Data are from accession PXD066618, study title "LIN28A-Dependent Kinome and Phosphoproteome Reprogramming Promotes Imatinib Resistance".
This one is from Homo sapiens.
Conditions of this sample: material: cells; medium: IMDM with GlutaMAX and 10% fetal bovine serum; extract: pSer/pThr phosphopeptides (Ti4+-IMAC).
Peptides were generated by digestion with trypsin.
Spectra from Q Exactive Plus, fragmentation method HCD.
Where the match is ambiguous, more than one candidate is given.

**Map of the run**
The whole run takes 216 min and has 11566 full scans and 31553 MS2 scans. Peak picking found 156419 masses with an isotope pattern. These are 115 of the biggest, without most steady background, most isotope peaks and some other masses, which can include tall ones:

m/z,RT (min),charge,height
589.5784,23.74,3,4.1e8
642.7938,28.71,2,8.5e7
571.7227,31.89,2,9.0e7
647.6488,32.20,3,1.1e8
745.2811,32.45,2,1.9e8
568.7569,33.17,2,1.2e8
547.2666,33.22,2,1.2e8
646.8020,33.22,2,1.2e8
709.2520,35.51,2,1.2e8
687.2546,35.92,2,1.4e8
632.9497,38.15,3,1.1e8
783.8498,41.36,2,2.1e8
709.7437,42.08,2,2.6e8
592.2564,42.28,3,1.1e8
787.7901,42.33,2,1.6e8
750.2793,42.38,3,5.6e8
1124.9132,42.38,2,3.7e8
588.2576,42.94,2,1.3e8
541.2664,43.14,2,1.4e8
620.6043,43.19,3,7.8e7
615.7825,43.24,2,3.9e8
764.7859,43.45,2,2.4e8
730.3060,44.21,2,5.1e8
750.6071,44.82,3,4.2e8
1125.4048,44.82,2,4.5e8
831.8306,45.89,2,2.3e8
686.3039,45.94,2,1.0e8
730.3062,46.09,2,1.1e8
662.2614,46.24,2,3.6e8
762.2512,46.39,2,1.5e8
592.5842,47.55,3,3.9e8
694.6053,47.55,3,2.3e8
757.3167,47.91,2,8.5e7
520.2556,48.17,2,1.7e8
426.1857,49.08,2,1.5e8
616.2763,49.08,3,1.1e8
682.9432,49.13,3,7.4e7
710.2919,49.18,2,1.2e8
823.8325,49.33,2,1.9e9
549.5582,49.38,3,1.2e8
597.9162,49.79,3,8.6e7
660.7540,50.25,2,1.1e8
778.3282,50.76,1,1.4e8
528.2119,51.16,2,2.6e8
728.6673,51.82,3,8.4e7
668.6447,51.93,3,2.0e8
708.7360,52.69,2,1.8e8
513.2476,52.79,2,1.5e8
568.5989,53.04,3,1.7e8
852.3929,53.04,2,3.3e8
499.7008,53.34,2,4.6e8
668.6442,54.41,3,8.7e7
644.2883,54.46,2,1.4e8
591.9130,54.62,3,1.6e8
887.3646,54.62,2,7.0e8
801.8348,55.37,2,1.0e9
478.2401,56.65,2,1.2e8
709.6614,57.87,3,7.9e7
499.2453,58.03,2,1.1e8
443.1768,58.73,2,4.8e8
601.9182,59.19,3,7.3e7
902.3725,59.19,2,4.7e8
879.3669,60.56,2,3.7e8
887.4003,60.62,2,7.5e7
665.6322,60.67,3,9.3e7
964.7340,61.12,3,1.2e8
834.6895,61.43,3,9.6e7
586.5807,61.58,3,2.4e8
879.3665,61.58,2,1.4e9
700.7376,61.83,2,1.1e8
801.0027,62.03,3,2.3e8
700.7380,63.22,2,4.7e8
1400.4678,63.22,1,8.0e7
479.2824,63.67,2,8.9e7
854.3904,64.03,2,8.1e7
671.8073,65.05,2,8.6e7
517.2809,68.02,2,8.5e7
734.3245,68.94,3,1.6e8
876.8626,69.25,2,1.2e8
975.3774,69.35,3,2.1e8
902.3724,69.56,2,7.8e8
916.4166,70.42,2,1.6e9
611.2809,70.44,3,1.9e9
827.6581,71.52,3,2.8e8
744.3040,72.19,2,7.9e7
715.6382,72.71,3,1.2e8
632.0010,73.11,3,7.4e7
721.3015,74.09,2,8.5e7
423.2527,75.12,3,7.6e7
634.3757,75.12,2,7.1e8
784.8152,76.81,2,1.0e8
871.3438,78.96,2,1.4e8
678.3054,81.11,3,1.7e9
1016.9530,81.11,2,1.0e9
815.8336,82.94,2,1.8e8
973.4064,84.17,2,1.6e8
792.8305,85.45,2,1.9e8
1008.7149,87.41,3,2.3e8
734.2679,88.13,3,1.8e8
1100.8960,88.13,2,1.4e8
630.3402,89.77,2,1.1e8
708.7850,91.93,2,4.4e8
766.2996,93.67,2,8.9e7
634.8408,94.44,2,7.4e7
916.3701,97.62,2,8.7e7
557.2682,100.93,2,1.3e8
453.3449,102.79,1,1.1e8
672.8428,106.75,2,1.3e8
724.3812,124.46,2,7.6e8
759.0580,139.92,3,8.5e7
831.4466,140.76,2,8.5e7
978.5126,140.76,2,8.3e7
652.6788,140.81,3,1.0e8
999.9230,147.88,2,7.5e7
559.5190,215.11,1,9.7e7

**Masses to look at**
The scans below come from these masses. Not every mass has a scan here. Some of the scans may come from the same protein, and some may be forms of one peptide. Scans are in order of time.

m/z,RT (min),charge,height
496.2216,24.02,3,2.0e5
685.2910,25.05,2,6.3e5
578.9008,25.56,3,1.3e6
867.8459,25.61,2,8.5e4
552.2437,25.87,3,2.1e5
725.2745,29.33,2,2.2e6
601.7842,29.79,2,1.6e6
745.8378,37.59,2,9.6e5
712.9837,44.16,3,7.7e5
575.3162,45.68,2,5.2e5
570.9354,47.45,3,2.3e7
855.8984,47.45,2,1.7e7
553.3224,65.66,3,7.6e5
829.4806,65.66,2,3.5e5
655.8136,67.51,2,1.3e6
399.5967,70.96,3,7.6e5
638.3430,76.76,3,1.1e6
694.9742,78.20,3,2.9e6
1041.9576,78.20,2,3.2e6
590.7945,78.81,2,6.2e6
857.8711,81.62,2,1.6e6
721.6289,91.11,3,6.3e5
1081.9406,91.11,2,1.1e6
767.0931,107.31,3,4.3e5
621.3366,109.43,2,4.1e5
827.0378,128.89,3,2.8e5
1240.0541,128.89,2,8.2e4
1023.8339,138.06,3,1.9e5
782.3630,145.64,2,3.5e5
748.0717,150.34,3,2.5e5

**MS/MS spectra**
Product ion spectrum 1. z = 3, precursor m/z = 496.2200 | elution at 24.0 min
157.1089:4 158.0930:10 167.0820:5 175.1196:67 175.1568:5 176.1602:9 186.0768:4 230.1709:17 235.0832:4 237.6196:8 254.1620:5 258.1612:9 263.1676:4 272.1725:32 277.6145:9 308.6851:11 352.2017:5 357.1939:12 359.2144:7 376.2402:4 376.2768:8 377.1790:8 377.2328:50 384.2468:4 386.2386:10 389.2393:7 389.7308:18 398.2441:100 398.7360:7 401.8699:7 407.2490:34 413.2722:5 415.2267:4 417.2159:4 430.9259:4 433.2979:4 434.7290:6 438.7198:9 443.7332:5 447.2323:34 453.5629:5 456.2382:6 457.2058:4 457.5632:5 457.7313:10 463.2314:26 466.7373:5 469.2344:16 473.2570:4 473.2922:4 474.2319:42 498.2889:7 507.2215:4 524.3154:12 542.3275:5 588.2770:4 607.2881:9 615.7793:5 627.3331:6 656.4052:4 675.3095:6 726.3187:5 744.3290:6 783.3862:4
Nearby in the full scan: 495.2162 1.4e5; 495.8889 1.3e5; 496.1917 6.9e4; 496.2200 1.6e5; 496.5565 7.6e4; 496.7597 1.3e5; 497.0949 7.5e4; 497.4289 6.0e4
Candidate peptides:
  [TMT6plex]-ERES[Phospho]SNPSDR via the M+1 peak (high, 90%)
Source protein: RNA-binding motif protein, X-linked 2 (RBMX2, Q9Y388)
Peak identities:
mz,ion
157.1089,y1-18
158.0930,y1-17
175.1196,y1
230.1709,cleaved tag
237.6196,y4^2
258.1612,b2^2
357.1939,b4-98^2
359.2144,b1
377.1790,y3
457.2058,y4-17
457.7313,b6-98^2
463.2314,p-98^3
474.2319,y4
498.2889,b2-17
588.2770,y5
607.2881,b9-98^2
627.3331,b3-17
675.3095,y6
744.3290,y7-98

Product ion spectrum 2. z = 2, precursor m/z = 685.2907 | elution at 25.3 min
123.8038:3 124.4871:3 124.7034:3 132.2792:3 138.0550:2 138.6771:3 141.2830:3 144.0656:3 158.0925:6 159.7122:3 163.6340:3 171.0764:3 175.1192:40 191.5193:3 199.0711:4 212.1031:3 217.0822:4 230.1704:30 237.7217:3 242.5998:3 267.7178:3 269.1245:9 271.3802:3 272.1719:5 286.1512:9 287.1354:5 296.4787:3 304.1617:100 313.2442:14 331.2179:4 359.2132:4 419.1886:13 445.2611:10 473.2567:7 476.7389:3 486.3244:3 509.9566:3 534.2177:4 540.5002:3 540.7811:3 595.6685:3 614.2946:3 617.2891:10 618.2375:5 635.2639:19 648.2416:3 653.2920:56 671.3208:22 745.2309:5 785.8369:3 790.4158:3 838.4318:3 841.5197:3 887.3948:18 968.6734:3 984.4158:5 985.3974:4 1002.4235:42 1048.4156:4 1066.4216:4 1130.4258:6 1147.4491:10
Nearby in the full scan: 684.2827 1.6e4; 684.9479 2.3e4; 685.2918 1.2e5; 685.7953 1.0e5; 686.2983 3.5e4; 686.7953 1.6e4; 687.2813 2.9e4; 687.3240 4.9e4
Candidate peptides:
  [TMT6plex]-ENM[Oxidation]DTDDER (very high, 99%)
Source protein: 60S ribosomal export protein NMD3 (NMD3, Q96D46)
Peak identities:
mz,ion
158.0925,y1-17
175.1192,y1
199.0711,internal DT-18
217.0822,internal DT
230.1704,cleaved tag
286.1512,y2-18
287.1354,y2-17
304.1617,y2
331.2179,a1
359.2132,b1
419.1886,y3
445.2611,a2
473.2567,b2
534.2177,y4
618.2375,y5-17
635.2639,y5
653.2920,p-64^2
671.3208,b4-64
887.3948,b6-64
1002.4235,b7-64
1048.4156,b7-18
1066.4216,b7

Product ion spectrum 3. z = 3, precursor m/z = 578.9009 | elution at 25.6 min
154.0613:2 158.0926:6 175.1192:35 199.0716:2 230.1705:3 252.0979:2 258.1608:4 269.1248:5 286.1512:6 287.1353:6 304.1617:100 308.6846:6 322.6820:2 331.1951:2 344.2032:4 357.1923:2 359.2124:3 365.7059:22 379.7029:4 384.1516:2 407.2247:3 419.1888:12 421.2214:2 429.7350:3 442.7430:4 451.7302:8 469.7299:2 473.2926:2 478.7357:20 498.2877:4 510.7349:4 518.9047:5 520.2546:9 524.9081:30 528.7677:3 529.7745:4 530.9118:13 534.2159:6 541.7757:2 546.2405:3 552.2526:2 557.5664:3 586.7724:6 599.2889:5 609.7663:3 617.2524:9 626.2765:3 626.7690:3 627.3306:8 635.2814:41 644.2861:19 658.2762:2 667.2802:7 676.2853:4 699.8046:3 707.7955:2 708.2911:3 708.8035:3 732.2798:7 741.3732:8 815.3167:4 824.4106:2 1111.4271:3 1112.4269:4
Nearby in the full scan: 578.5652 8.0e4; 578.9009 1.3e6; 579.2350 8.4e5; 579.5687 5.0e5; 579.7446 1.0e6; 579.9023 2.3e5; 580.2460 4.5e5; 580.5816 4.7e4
Against scan 2, this peptide measures about 365.11 Da heavier. Recurring here: scan 2's b1, y1, y2, y3 and y4.
Candidate peptides:
  [TMT6plex]-ERENM[Oxidation]DT[Phospho]DDER (very high, 99%)
Source protein: 60S ribosomal export protein NMD3 (NMD3, Q96D46)
Peak identities:
mz,ion
158.0926,y1-17
175.1192,y1
230.1705,cleaved tag
258.1608,b2^2
286.1512,y2-18
287.1353,y2-17
304.1617,y2
322.6820,b3^2
359.2124,b1
379.7029,b4^2
419.1888,y3
498.2877,b2-17
510.7349,b6^2
534.2159,y4
546.2405,p-98^3
552.2526,b7-98^2
557.5664,p-64^3
609.7663,b8-98^2
617.2524,y5-98
627.3306,b3-17
667.2802,b9-98^2
732.2798,y6-98
741.3732,b4-17

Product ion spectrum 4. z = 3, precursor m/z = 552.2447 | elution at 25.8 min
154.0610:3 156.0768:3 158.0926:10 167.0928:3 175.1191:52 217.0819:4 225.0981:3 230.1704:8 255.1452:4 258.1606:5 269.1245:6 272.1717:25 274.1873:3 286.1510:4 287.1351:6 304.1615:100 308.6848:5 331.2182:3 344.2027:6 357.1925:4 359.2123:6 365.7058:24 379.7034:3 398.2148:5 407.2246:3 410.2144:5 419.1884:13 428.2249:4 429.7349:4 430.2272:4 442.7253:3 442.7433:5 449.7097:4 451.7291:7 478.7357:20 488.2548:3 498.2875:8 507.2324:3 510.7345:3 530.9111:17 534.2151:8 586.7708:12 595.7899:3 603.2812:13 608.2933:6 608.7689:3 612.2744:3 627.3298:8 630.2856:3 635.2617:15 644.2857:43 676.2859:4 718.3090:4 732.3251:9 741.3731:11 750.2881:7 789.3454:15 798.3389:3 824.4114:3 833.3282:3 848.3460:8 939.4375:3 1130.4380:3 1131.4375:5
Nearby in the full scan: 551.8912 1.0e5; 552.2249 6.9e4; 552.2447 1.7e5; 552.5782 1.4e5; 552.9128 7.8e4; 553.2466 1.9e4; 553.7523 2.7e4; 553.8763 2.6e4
Against scan 3, this peptide measures about 79.97 Da lighter. Shared peaks include that scan's b1, b2^2, b4^2, b6^2, y1, y2, y3 and y4.
Candidate peptides:
  [TMT6plex]-ERENM[Oxidation]DTDDER (very high, 99%)
Source protein: 60S ribosomal export protein NMD3 (NMD3, Q96D46)
Peak identities:
mz,ion
158.0926,y1-17
175.1191,y1
217.0819,internal DT
230.1704,cleaved tag
258.1606,b2^2
286.1510,y2-18
287.1351,y2-17
304.1615,y2
331.2182,a1
359.2123,b1
379.7034,b4^2
419.1884,y3
498.2875,b2-17
510.7345,b6^2
530.9111,p-64^3
534.2151,y4
627.3298,b3-17
635.2617,y5
676.2859,b9^2
741.3731,b4-17
750.2881,y6
833.3282,y7-64

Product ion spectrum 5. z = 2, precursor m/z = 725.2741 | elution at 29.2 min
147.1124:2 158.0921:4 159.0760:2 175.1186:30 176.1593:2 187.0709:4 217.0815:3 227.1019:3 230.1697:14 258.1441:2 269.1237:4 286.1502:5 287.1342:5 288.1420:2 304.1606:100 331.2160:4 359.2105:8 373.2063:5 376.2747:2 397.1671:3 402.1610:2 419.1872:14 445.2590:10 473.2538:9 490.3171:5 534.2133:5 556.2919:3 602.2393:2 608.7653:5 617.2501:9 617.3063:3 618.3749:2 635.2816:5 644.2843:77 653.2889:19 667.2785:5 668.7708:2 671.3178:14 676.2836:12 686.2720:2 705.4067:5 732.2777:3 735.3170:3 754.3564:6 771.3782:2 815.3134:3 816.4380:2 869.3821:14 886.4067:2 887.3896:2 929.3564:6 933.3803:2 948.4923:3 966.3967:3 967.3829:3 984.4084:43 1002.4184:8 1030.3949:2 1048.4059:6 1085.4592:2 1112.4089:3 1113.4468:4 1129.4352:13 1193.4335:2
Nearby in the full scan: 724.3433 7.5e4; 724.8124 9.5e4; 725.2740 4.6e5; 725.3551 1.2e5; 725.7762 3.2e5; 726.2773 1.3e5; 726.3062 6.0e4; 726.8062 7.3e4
Compared with scan 2, this peptide measures about 79.97 Da heavier. The peaks in common include scan 2's b1, b2, y1, y2, y3 and y4.
Candidate peptides:
  [TMT6plex]-ENM[Oxidation]DT[Phospho]DDER (very high, 99%)
Source protein: 60S ribosomal export protein NMD3 (NMD3, Q96D46)
Peak identities:
mz,ion
158.0921,y1-17
175.1186,y1
230.1697,cleaved tag
286.1502,y2-18
287.1342,y2-17
304.1606,y2
331.2160,a1
359.2105,b1
402.1610,y3-17
419.1872,y3
445.2590,a2
473.2538,b2
534.2133,y4
556.2919,b3-64
617.2501,y5-98
671.3178,b4-64
676.2836,p-98^2
732.2777,y6-98
735.3170,b4
933.3803,b6-98
1048.4059,b7-98

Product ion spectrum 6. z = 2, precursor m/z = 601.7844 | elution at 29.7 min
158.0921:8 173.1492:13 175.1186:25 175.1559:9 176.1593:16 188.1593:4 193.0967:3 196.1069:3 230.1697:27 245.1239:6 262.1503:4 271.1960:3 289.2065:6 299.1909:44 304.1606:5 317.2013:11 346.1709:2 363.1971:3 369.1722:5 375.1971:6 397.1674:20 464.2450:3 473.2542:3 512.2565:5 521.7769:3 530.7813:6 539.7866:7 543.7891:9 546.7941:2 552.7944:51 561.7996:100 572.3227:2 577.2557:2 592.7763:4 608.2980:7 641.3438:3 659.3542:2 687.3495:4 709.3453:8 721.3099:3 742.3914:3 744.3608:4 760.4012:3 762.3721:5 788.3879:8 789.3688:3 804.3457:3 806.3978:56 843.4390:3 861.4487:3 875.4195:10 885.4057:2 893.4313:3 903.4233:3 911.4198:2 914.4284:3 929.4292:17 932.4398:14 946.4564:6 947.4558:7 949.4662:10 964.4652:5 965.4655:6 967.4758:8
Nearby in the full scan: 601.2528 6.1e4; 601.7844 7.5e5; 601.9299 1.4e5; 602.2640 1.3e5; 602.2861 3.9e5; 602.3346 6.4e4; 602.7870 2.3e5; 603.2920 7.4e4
Candidate peptides:
  [TMT6plex]-S[Phospho]PTGSTTSR (very high, 99%)
Source protein: CLIP-associating protein 1 (CLASP1, Q7Z460)
Peak identities:
mz,ion
158.0921,y1-17
175.1186,y1
230.1697,cleaved tag
245.1239,y2-17
262.1503,y2
346.1709,y3-17
363.1971,y3
369.1722,a1
397.1674,b1
464.2450,y4
552.7944,p-98^2
577.2557,b3-18
592.7763,p-18^2
608.2980,y6
641.3438,b5-98
709.3453,y7
721.3099,b5-18
742.3914,b6-98
788.3879,y8-18
789.3688,y8-17
806.3978,y8
843.4390,b7-98

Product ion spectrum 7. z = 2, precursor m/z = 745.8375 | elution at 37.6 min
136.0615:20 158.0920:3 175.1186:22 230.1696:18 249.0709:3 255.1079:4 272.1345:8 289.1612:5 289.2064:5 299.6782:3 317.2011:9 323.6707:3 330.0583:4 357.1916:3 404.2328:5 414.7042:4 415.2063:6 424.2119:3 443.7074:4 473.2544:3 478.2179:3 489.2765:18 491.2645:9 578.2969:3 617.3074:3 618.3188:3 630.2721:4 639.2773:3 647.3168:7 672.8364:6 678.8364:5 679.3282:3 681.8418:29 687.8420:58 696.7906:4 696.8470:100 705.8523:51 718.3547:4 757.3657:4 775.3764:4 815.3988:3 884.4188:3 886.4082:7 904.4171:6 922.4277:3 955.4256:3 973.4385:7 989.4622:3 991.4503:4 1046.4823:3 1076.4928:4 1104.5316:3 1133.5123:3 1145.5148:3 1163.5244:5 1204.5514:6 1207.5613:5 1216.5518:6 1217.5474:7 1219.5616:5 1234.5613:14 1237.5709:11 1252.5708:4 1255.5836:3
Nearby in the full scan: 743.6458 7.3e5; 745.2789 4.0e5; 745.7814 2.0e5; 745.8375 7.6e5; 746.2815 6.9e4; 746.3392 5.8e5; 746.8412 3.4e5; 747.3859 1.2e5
Candidate peptides:
  [TMT6plex]-SSSSS[Phospho]QESLNR (very high, 98%)
Source protein: CLIP-associating protein 1 (CLASP1, Q7Z460) (or a close relative)
Peak identities:
mz,ion
158.0920,y1-17
175.1186,y1
230.1696,cleaved tag
272.1345,y2-17
289.1612,y2
289.2064,a1
317.2011,b1
404.2328,b2
473.2544,b3-18
489.2765,y4
491.2645,b3
578.2969,b4
618.3188,y5
647.3168,b5-98
696.8470,p-98^2
775.3764,b6-98
815.3988,y7-98
904.4171,b7-98
989.4622,y9-98
991.4503,b8-98
1076.4928,y10-98
1104.5316,b9-98

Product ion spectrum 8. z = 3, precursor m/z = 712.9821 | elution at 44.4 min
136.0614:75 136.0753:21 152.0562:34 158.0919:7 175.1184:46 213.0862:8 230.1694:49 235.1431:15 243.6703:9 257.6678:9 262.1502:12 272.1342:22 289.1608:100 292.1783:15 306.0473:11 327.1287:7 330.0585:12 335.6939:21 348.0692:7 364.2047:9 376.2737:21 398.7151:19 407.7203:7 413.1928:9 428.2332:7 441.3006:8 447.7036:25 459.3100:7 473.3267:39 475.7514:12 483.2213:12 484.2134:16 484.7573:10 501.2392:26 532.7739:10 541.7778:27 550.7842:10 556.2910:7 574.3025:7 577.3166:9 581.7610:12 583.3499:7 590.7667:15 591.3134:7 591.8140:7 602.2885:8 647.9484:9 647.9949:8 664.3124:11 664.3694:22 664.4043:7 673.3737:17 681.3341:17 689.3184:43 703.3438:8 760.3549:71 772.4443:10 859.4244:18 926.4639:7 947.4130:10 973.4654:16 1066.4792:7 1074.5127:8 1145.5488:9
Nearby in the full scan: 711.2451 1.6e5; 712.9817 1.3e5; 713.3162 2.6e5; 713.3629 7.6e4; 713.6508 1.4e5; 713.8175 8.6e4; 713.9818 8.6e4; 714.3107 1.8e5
Candidate peptides:
  [TMT6plex]-RQS[Phospho]SGS[Phospho]ATNVASTPDNR (high, 95%)
Source protein: CLIP-associating protein 1 (CLASP1, Q7Z460)
Peak identities:
mz,ion
158.0919,y1-17
175.1184,y1
213.0862,internal PD
230.1694,cleaved tag
257.6678,b2^2
272.1342,y2-17
289.1608,y2
292.1783,b3-98^2
327.1287,internal PDN
335.6939,b4-98^2
364.2047,b5-98^2
413.1928,b5^2
447.7036,b6-98^2
483.2213,b7-98^2
484.2134,y4-17
501.2392,y4
583.3499,b3-98
590.7667,b9-98^2
602.2885,y5
689.3184,y6
760.3549,y7
859.4244,y8
973.4654,y9
1066.4792,b8-98
1074.5127,y10
1145.5488,y11

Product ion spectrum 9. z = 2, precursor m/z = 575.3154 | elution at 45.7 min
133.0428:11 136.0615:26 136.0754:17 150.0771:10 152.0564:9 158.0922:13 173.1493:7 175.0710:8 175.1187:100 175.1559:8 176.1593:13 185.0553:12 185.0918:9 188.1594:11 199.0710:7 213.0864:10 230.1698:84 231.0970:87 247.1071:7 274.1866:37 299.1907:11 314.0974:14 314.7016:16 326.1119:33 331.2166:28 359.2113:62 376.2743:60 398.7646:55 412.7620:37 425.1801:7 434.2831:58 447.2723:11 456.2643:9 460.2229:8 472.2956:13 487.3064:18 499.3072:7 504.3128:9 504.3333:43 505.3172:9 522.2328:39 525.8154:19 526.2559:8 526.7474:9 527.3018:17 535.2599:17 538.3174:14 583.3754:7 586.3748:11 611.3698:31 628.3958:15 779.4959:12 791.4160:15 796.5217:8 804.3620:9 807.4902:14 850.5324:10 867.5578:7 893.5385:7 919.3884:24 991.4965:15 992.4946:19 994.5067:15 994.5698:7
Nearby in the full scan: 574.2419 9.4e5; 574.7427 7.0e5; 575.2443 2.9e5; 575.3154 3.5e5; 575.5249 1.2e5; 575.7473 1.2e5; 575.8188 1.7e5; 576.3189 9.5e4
Candidate peptides:
  [TMT6plex]-EIRPVC[Trioxidation]R (high, 90%)
Source protein: Spliceosome RNA helicase DDX39B (DDX39B, Q13838)
Peak identities:
mz,ion
158.0922,y1-17
175.1187,y1
230.1698,cleaved tag
326.1119,y2
331.2166,a1
359.2113,b1
412.7620,b5^2
425.1801,y3
472.2956,b2
522.2328,y4
611.3698,b3-17
628.3958,b3
791.4160,y6
807.4902,b5-17

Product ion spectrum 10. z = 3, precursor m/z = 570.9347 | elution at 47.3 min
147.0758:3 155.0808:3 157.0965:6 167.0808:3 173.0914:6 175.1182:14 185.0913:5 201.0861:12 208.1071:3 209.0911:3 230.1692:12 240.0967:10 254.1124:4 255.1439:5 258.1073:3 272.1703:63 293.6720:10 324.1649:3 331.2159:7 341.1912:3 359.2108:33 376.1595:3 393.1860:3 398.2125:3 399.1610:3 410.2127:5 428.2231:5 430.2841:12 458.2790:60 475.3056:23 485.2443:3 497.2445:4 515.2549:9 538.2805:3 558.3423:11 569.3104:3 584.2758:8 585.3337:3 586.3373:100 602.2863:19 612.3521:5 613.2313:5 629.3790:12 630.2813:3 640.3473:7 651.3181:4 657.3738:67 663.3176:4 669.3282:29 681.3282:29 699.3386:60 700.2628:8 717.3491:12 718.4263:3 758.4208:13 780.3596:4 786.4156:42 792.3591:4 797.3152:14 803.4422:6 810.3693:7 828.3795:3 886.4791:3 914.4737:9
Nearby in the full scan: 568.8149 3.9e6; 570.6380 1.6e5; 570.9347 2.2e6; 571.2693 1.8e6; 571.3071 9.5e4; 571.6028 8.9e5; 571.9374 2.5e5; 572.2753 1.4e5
Candidate peptides:
  [TMT6plex]-EVQAEQPSSSS[Phospho]PR (high, 95%)
Source protein: RNA-binding motif protein, X-linked 2 (RBMX2, Q9Y388)
Peak identities:
mz,ion
157.0965,internal PS-28
167.0808,internal PS-18
173.0914,internal AE-28
175.1182,y1
185.0913,internal PS
201.0861,internal AE
230.1692,cleaved tag
240.0967,internal EQ-18
255.1439,y2-17
258.1073,internal EQ
272.1703,y2
331.2159,a1
341.1912,y3-98
359.2108,b1
399.1610,y7^2
428.2231,y4-98
430.2841,a2
458.2790,b2
515.2549,y5-98
558.3423,a3
569.3104,b3-17
586.3373,b3
602.2863,y6-98
613.2313,y5
629.3790,a4
640.3473,b4-17
657.3738,b4
699.3386,y7-98
700.2628,y6
758.4208,a5
786.4156,b5
797.3152,y7
886.4791,a6
914.4737,b6

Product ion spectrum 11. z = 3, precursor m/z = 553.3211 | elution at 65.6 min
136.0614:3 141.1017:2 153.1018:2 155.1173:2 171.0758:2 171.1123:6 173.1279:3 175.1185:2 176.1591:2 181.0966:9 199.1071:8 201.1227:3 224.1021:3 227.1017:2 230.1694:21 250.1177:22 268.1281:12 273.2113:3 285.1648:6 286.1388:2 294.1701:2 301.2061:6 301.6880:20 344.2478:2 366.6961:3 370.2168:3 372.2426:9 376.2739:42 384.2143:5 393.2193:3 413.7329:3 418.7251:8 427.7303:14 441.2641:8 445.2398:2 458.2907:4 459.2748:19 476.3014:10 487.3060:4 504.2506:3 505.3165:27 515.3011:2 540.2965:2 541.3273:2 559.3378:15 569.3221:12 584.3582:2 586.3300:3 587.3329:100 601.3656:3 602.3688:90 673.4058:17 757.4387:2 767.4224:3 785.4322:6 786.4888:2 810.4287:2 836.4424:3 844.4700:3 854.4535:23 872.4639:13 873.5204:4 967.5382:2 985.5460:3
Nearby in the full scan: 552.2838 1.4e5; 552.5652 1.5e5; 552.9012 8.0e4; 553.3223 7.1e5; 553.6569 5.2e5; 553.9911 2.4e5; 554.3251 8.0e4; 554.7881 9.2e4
Candidate peptides:
  [TMT6plex]-AASQPTSLAPEK[TMT6plex] (very high, 99%)
Source protein: Membrane-bound acylglycerophosphatidylinositol O-acyltransferase MBOAT7 (MBOAT7, Q96N66)
Peak identities:
mz,ion
171.1123,internal PT-28
173.1279,internal SL-28
181.0966,internal PT-18
199.1071,internal PT
201.1227,internal SL
227.1017,internal PE
230.1694,cleaved tag
268.1281,internal PTS-18
273.2113,a1
286.1388,internal PTS
301.2061,b1
301.6880,y3^2
344.2478,a2
372.2426,b2
376.2739,y1
441.2641,b3-18
459.2748,b3
487.3060,y2-18
505.3165,y2
559.3378,a4
569.3221,b4-18
584.3582,y3-18
587.3329,b4
602.3688,y3
673.4058,y4
757.4387,a6
767.4224,b6-18
785.4322,b6
786.4888,y5
844.4700,a7
854.4535,b7-18
872.4639,b7
873.5204,y6
967.5382,b8-18
985.5460,b8

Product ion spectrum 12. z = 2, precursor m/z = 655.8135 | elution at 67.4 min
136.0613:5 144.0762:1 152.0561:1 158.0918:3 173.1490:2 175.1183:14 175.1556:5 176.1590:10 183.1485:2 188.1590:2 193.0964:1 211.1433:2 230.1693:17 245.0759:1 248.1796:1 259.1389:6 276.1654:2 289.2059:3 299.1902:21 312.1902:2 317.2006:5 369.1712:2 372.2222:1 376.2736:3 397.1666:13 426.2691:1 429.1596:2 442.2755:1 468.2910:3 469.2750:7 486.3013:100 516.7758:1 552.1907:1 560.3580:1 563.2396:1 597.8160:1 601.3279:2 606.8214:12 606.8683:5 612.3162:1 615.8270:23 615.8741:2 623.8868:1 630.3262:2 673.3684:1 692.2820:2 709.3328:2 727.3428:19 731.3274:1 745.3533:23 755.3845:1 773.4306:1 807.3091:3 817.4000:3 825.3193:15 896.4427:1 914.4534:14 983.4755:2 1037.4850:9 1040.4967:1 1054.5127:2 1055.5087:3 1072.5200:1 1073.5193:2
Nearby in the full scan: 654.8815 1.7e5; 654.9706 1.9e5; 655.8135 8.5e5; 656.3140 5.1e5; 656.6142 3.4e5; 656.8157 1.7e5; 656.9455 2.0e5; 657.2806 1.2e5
Candidate peptides:
  [TMT6plex]-S[Phospho]PSEDPLTR (very high, 99%)
Source protein: Melanoma-associated antigen B2 (MAGEB2, O15479)
Peak identities:
mz,ion
158.0918,y1-17
175.1183,y1
183.1485,internal PL-28
211.1433,internal PL
230.1693,cleaved tag
245.0759,internal ED
259.1389,y2-17
276.1654,y2
312.1902,internal PLT
369.1712,a1
372.2222,y3-17
397.1666,b1
429.1596,internal PSED
468.2910,y4-18
469.2750,y4-17
486.3013,y4
563.2396,b3-18
601.3279,y5
606.8214,p-98^2
612.3162,b4-98
692.2820,b4-18
727.3428,b5-98
807.3091,b5-18
817.4000,y7
825.3193,b5
896.4427,y8-18
914.4534,y8

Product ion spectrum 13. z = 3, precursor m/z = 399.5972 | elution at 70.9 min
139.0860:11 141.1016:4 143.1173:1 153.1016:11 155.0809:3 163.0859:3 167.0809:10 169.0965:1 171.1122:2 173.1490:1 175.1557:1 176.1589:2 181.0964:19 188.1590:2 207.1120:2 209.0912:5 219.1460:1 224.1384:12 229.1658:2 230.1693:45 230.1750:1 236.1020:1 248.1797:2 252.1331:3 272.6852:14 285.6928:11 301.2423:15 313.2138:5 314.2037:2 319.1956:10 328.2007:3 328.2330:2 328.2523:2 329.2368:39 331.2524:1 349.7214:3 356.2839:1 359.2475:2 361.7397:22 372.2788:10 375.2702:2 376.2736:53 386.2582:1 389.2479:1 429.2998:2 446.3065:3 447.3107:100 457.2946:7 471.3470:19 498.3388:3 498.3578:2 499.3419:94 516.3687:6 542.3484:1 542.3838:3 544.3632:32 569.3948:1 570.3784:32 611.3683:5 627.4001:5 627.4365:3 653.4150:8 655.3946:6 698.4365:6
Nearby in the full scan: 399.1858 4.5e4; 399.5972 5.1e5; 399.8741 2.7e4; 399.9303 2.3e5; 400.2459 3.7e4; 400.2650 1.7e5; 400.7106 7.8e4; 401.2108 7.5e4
Candidate peptides:
  [TMT6plex]-VIANPPK[TMT6plex] (low, 60%)
Source protein: Adiponectin receptor protein 1 (ADIPOR1, Q96A54), if the peptide is right
Peak identities:
mz,ion
230.1693,cleaved tag
285.6928,y3^2
301.2423,a1
329.2368,b1
359.2475,y1-17
376.2736,y1
570.3784,y3
627.4001,b4

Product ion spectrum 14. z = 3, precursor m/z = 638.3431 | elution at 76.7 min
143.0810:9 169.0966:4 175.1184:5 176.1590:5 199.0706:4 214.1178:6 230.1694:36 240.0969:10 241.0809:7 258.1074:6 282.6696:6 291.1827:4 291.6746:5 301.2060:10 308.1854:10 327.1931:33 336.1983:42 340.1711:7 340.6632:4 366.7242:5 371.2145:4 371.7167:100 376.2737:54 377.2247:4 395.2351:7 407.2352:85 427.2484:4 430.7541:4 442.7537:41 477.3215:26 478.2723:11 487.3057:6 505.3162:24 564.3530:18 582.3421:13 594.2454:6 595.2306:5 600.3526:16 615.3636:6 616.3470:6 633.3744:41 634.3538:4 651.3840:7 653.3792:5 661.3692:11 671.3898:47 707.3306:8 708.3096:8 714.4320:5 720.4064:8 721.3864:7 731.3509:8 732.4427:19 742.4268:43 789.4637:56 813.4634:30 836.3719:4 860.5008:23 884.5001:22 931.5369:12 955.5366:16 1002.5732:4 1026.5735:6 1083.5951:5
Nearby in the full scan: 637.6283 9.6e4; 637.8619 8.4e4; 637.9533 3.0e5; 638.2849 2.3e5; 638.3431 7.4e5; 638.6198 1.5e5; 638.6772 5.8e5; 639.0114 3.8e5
Candidate peptides:
  [TMT6plex]-APTTAAAAAAGVS[Phospho]STK[TMT6plex] (very high, 98%)
Source protein: Melanoma-associated antigen B2 (MAGEB2, O15479)
Peak identities:
mz,ion
143.0810,internal AA
214.1178,internal AAA
230.1694,cleaved tag
301.2060,b1
366.7242,y5-98^2
376.2737,y1
395.2351,y6-98^2
430.7541,y7-98^2
477.3215,y2
564.3530,y3
582.3421,b4-18
600.3526,b4
633.3744,y4-98
653.3792,b5-18
671.3898,b5
714.4320,a6
731.3509,y4
732.4427,y5-98
742.4268,b6
789.4637,y6-98
813.4634,b7
860.5008,y7-98
884.5001,b8
931.5369,y8-98
955.5366,b9
1002.5732,y9-98
1026.5735,b10
1083.5951,b11

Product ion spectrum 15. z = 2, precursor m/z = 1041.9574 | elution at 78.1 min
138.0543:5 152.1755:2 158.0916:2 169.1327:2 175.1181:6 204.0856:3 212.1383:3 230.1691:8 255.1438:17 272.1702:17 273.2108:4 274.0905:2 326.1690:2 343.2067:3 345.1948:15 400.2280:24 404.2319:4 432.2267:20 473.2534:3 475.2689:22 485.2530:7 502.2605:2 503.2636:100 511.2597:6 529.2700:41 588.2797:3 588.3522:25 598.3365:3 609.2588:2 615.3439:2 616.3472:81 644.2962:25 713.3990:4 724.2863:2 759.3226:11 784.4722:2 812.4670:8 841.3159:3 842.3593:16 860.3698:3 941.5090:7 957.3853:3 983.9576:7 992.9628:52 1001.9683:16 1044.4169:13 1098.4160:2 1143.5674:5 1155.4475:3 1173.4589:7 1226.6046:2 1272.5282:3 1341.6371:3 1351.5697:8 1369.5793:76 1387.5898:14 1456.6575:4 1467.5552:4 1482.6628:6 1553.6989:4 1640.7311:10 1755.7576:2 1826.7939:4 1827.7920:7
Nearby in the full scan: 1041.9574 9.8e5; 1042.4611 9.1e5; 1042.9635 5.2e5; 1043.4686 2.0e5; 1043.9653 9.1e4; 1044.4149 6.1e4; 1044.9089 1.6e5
Candidate peptides:
  [TMT6plex]-DSAIPVESDT[Phospho]DDEGAPR (high, 95%)
Source protein: 60S ribosomal export protein NMD3 (NMD3, Q96D46)
Peak identities:
mz,ion
158.0916,y1-17
175.1181,y1
230.1691,cleaved tag
255.1438,y2-17
272.1702,y2
326.1690,internal PVE
343.2067,y3
345.1948,b1
400.2280,y4
404.2319,a2
432.2267,b2
475.2689,a3
485.2530,b3-18
503.2636,b3
511.2597,y5-18
529.2700,y5
588.3522,a4
598.3365,b4-18
616.3472,b4
644.2962,y6
713.3990,b5
759.3226,y7
784.4722,a6
812.4670,b6
842.3593,y8-98
941.5090,b7
957.3853,y9-98
992.9628,p-98^2
1044.4169,y10-98
1143.5674,b9
1173.4589,y11-98
1226.6046,b10-98
1272.5282,y12-98
1341.6371,b11-98
1369.5793,y13-98
1456.6575,b12-98
1467.5552,y13
1482.6628,y14-98
1553.6989,y15-98
1640.7311,y16-98

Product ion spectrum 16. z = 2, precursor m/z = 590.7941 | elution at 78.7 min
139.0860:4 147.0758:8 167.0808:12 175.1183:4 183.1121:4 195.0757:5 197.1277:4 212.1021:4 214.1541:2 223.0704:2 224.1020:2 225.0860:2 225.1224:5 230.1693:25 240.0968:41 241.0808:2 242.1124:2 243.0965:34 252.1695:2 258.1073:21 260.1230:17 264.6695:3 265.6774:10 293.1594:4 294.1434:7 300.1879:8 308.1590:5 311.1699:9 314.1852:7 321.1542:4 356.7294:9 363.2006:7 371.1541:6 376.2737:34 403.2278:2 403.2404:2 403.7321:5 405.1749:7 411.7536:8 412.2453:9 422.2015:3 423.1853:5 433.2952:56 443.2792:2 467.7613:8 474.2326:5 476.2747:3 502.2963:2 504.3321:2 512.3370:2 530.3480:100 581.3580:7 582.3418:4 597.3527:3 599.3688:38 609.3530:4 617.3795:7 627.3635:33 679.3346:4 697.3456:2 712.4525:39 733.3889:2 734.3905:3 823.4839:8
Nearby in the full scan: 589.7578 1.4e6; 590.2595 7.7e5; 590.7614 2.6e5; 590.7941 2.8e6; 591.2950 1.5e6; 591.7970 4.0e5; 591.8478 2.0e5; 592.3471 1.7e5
Candidate peptides:
  [Acetyl]-AEQLS[Phospho]PGK[TMT6plex] (very high, 99%)
Source protein: E3 ubiquitin-protein ligase RNF113A (RNF113A, O15541)
Peak identities:
mz,ion
225.0860,b2-18
230.1693,cleaved tag
240.0968,internal EQ-18
243.0965,b2
258.1073,internal EQ
300.1879,y4-98^2
356.7294,y5-98^2
371.1541,b3
376.2737,y1
433.2952,y2
512.3370,y3-18
530.3480,y3
599.3688,y4-98
679.3346,y4-18
697.3456,y4
712.4525,y5-98

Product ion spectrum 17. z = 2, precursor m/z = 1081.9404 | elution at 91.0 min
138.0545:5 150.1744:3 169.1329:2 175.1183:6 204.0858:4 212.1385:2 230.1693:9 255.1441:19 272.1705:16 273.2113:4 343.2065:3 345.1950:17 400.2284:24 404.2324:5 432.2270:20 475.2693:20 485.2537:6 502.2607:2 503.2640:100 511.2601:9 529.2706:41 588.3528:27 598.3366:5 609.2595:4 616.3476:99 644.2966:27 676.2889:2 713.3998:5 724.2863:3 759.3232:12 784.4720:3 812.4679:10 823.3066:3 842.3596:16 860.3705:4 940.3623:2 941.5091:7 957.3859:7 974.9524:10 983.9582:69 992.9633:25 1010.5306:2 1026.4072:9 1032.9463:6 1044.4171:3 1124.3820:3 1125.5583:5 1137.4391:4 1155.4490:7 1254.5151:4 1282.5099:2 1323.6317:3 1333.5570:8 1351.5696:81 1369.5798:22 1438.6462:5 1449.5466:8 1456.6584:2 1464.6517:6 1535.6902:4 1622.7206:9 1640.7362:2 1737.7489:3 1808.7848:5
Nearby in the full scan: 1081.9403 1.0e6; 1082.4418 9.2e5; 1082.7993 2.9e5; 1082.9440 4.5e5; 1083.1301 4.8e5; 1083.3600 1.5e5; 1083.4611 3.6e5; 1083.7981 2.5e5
Against scan 15, the neutral mass is about 79.97 Da heavier. Recurring here: scan 15's b7, y1, y2, y3, y4, y5, y6 and y7.
Candidate peptides:
  [TMT6plex]-DSAIPVES[Phospho]DT[Phospho]DDEGAPR (very high, 99%)
Source protein: 60S ribosomal export protein NMD3 (NMD3, Q96D46)
Peak identities:
mz,ion
175.1183,y1
230.1693,cleaved tag
255.1441,y2-17
272.1705,y2
343.2065,y3
345.1950,b1
400.2284,y4
404.2324,a2
432.2270,b2
475.2693,a3
485.2537,b3-18
503.2640,b3
511.2601,y5-18
529.2706,y5
588.3528,a4
598.3366,b4-18
616.3476,b4
644.2966,y6
713.3998,b5
759.3232,y7
784.4720,a6
812.4679,b6
842.3596,y8-98
941.5091,b7
957.3859,y9-98
1010.5306,b8-98
1032.9463,p-98^2
1124.3820,y10-98
1125.5583,b9-98
1449.5466,y13-98

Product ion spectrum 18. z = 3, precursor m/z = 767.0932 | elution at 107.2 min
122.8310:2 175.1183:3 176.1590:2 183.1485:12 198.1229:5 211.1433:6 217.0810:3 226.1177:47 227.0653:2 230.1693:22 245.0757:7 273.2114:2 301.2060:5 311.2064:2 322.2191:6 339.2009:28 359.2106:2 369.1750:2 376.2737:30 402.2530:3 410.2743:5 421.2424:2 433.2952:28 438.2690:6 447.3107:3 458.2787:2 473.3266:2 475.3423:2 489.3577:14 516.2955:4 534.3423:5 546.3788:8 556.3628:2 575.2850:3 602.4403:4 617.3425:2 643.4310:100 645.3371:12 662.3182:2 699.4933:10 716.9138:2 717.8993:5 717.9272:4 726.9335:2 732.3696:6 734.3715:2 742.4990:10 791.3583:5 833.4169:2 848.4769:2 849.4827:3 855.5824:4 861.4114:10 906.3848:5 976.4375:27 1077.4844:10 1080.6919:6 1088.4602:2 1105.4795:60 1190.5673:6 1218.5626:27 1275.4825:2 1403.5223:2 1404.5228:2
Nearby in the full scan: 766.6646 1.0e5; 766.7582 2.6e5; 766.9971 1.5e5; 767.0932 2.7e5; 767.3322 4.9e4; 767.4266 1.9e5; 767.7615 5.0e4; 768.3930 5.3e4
Candidate peptides: no reliable match

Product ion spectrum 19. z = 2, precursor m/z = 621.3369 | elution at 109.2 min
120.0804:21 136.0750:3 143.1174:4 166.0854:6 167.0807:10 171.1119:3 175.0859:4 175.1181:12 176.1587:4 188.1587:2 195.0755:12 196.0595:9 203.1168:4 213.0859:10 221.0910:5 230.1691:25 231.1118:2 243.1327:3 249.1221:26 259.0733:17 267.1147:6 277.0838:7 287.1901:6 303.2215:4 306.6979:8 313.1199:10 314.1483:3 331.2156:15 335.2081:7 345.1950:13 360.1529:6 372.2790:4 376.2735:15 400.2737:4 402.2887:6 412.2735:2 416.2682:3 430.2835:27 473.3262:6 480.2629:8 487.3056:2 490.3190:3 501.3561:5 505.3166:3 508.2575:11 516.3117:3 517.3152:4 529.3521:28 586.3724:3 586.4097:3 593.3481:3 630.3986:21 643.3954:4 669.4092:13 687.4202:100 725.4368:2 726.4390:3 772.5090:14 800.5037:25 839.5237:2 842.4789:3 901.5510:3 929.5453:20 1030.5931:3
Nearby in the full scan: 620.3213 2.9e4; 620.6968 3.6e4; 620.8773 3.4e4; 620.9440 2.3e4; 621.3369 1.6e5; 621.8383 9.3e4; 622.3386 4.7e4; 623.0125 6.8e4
Candidate peptides:
  [TMT6plex]-TVVTGIEM[Oxidation]F (very high, 99%)
Source protein: Elongation factor Tu, mitochondrial (TUFM, P49411)
Peak identities:
mz,ion
120.0804,imm F
143.1174,internal GI-28
166.0854,y1
171.1119,internal GI
230.1691,cleaved tag
243.1327,internal IE
249.1221,y2-64
259.0733,internal EM[Oxidation]-18
277.0838,internal EM[Oxidation]
303.2215,a1
313.1199,y2
331.2156,b1
402.2887,a2
412.2735,b2-18
430.2835,b2
501.3561,a3
529.3521,b3
630.3986,b4
669.4092,b5-18
687.4202,b5
772.5090,a6
800.5037,b6
901.5510,a7
929.5453,b7

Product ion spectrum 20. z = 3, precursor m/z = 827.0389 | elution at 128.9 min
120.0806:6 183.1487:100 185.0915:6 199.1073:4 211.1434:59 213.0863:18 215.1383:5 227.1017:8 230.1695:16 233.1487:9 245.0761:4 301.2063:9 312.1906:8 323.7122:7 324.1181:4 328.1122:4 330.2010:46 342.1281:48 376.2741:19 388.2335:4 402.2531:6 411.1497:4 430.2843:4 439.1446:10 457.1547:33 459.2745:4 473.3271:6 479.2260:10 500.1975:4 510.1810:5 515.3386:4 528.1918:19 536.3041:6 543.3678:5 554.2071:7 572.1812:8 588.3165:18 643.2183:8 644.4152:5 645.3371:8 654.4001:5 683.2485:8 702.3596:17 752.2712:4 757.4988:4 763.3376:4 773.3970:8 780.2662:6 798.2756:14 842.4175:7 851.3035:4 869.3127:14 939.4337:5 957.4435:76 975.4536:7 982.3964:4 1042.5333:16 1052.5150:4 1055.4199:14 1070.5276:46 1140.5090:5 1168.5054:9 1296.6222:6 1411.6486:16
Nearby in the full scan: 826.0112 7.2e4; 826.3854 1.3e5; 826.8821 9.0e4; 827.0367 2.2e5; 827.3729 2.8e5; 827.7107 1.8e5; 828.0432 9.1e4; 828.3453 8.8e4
Candidate peptides:
  [TMT6plex]-ATGEGGAS[Phospho]DLPEDPDEDAIPIT (very high, 99%)
Source protein: E3 ubiquitin-protein ligase RNF113A (RNF113A, O15541)
Peak identities:
mz,ion
215.1383,y2-18
230.1695,cleaved tag
233.1487,y2
301.2063,b1
312.1906,y3-18
324.1181,internal PED-18
328.1122,internal DPD
330.2010,y3
342.1281,internal PED
402.2531,b2
457.1547,internal EDPD
459.2745,b3
528.1918,internal PDEDA
554.2071,internal PEDPD
588.3165,b4
645.3371,b5
683.2485,internal PEDPDE
702.3596,b6
773.3970,b7
842.4175,b8-98
957.4435,b9-98
1055.4199,b9
1070.5276,b10-98
1140.5090,a10
1168.5054,b10
1296.6222,b12-98
1411.6486,b13-98

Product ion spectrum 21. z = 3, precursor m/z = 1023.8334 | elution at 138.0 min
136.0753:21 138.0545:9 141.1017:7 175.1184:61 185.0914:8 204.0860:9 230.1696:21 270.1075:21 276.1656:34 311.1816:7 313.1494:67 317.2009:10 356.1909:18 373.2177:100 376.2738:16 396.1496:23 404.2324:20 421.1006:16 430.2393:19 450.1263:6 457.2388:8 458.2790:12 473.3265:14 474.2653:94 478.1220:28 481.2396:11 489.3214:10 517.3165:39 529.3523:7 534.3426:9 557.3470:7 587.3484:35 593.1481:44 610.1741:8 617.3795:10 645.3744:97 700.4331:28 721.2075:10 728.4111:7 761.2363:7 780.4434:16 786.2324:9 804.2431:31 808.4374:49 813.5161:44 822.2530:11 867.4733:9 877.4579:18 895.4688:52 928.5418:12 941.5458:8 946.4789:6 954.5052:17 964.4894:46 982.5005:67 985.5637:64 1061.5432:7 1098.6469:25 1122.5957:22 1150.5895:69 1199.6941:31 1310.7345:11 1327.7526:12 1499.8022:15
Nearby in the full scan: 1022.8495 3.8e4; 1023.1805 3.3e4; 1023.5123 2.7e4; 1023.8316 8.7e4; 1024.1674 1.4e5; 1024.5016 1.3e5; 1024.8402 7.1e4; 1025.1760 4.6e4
Candidate peptides: no reliable match

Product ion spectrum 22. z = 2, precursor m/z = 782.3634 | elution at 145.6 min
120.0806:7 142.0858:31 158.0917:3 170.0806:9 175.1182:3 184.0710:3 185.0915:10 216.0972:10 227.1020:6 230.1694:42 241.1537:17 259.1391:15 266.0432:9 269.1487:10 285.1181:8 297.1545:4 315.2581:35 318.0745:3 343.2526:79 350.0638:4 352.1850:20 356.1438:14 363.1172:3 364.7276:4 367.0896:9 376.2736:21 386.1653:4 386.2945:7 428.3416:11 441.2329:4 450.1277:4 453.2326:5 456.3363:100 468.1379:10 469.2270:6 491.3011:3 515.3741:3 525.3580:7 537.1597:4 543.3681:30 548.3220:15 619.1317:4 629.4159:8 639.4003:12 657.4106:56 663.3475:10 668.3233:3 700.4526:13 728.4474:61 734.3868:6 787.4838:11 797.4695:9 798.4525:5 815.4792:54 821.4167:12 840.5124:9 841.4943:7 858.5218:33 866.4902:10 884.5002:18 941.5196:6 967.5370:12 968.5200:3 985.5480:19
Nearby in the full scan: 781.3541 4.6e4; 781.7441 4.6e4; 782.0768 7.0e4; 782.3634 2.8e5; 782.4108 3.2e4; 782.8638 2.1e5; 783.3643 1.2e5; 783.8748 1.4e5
Candidate peptides: no confident match

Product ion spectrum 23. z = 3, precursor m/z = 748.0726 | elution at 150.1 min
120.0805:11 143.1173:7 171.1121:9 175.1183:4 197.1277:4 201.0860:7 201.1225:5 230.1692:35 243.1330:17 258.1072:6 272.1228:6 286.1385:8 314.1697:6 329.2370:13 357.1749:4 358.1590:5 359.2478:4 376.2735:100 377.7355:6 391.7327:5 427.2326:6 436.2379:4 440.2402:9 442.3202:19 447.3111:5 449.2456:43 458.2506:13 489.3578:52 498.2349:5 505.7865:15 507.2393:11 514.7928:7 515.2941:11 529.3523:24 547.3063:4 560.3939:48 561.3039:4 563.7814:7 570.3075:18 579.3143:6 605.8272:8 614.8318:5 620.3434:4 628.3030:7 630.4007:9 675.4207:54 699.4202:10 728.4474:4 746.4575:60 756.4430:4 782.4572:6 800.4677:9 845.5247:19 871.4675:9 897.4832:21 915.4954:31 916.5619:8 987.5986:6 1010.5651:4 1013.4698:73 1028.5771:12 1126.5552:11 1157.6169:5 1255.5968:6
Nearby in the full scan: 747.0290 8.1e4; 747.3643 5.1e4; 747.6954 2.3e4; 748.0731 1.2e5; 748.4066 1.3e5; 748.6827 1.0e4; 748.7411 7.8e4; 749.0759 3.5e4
Candidate peptides:
  [TMT6plex]-VLSTS[Phospho]TDLEAAVADALK[TMT6plex] (moderate, 80%)
  [TMT6plex]-VLSTST[Phospho]DLEAAVADALK[TMT6plex] (very low, 15%)
The site of the modification is ambiguous.
Source protein: CLIP-associating protein 1 (CLASP1, Q7Z460)
Peak identities for the first candidate:
mz,ion
143.1173,internal AV-28
171.1121,internal AV
201.0860,internal EA
201.1225,internal LS
230.1692,cleaved tag
243.1330,internal LE
258.1072,internal ADA
272.1228,internal EAA
286.1385,internal VAD
314.1697,internal LEA
329.2370,b1
357.1749,internal AVAD
358.1590,internal DLE
359.2478,y1-17
376.2735,y1
442.3202,b2
489.3578,y2
529.3523,b3
560.3939,y3
630.4007,b4
675.4207,y4
699.4202,b5-98
728.4474,y5-18
746.4575,y5
800.4677,b6-98
845.5247,y6
915.4954,b7-98
916.5619,y7
987.5986,y8
1013.4698,b7
1028.5771,b8-98
1126.5552,b8
1157.6169,b9-98
1255.5968,b9

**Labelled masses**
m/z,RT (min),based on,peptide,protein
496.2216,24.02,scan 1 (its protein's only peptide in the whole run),[TMT6plex]-ERES[Phospho]SNPSDR via the M+1 peak,RBMX2 (rests on one peptide)
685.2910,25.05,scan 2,[TMT6plex]-ENM[Oxidation]DTDDER,NMD3
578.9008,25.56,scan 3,[TMT6plex]-ERENM[Oxidation]DT[Phospho]DDER,NMD3
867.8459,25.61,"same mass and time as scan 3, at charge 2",[TMT6plex]-ERENM[Oxidation]DT[Phospho]DDER,NMD3
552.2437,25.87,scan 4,[TMT6plex]-ERENM[Oxidation]DTDDER,NMD3
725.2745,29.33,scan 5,[TMT6plex]-ENM[Oxidation]DT[Phospho]DDER,NMD3
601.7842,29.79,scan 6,[TMT6plex]-S[Phospho]PTGSTTSR,CLASP1
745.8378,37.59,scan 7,[TMT6plex]-SSSSS[Phospho]QESLNR,CLASP1 (or a close relative)
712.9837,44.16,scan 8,[TMT6plex]-RQS[Phospho]SGS[Phospho]ATNVASTPDNR,CLASP1
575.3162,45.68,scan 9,[TMT6plex]-EIRPVC[Trioxidation]R,DDX39B
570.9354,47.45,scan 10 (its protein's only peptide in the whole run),[TMT6plex]-EVQAEQPSSSS[Phospho]PR,RBMX2 (rests on one peptide)
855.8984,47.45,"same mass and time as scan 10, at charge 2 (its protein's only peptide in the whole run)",[TMT6plex]-EVQAEQPSSSS[Phospho]PR,RBMX2 (rests on one peptide)
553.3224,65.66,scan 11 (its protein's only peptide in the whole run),[TMT6plex]-AASQPTSLAPEK[TMT6plex],MBOAT7 (rests on one peptide)
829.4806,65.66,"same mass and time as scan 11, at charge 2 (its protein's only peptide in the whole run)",[TMT6plex]-AASQPTSLAPEK[TMT6plex],MBOAT7 (rests on one peptide)
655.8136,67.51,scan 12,[TMT6plex]-S[Phospho]PSEDPLTR,MAGEB2
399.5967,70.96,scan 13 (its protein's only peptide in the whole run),[TMT6plex]-VIANPPK[TMT6plex] (uncertain),"ADIPOR1, if the peptide is right (rests on one peptide)"
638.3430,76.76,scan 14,[TMT6plex]-APTTAAAAAAGVS[Phospho]STK[TMT6plex],MAGEB2
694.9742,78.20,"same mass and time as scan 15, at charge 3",[TMT6plex]-DSAIPVESDT[Phospho]DDEGAPR,NMD3
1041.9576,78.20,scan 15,[TMT6plex]-DSAIPVESDT[Phospho]DDEGAPR,NMD3
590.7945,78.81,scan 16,[Acetyl]-AEQLS[Phospho]PGK[TMT6plex],RNF113A
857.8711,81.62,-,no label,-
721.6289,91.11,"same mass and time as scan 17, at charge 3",[TMT6plex]-DSAIPVES[Phospho]DT[Phospho]DDEGAPR,NMD3
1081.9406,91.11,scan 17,[TMT6plex]-DSAIPVES[Phospho]DT[Phospho]DDEGAPR,NMD3
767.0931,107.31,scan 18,no label,-
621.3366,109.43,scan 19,[TMT6plex]-TVVTGIEM[Oxidation]F,TUFM
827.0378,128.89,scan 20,[TMT6plex]-ATGEGGAS[Phospho]DLPEDPDEDAIPIT,RNF113A
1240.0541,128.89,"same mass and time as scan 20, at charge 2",[TMT6plex]-ATGEGGAS[Phospho]DLPEDPDEDAIPIT,RNF113A
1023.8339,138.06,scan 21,no label,-
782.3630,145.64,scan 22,no label,-
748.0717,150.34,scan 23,[TMT6plex]-VLSTS[Phospho]TDLEAAVADALK[TMT6plex] (site uncertain),CLASP1

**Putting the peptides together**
- Scans 1 and 10: 2 peptides of RNA-binding motif protein, X-linked 2 (RBMX2, Q9Y388). These scans cover residues 178-190 and 310-319 of its 322 residues.
- Scans 2, 3, 4, 5, 15 and 17: 3 peptides of 60S ribosomal export protein NMD3 (NMD3, Q96D46). These scans cover residues 427-437 and 461-477 of its 503 residues.
- Scans 6, 7, 8 and 23: 4 peptides of CLIP-associating protein 1 (CLASP1, Q7Z460). These scans cover residues 555-565, 572-580, 644-660 and 793-809 of its 1538 residues. 1 of the peptides could also come from a close relative.
- Scans 12 and 14: 2 peptides of Melanoma-associated antigen B2 (MAGEB2, O15479). These scans cover residues 65-80 and 105-113 of its 319 residues.
- Scans 16 and 20: 2 peptides of E3 ubiquitin-protein ligase RNF113A (RNF113A, O15541). These scans cover residues 2-9 and 322-343 of its 343 residues.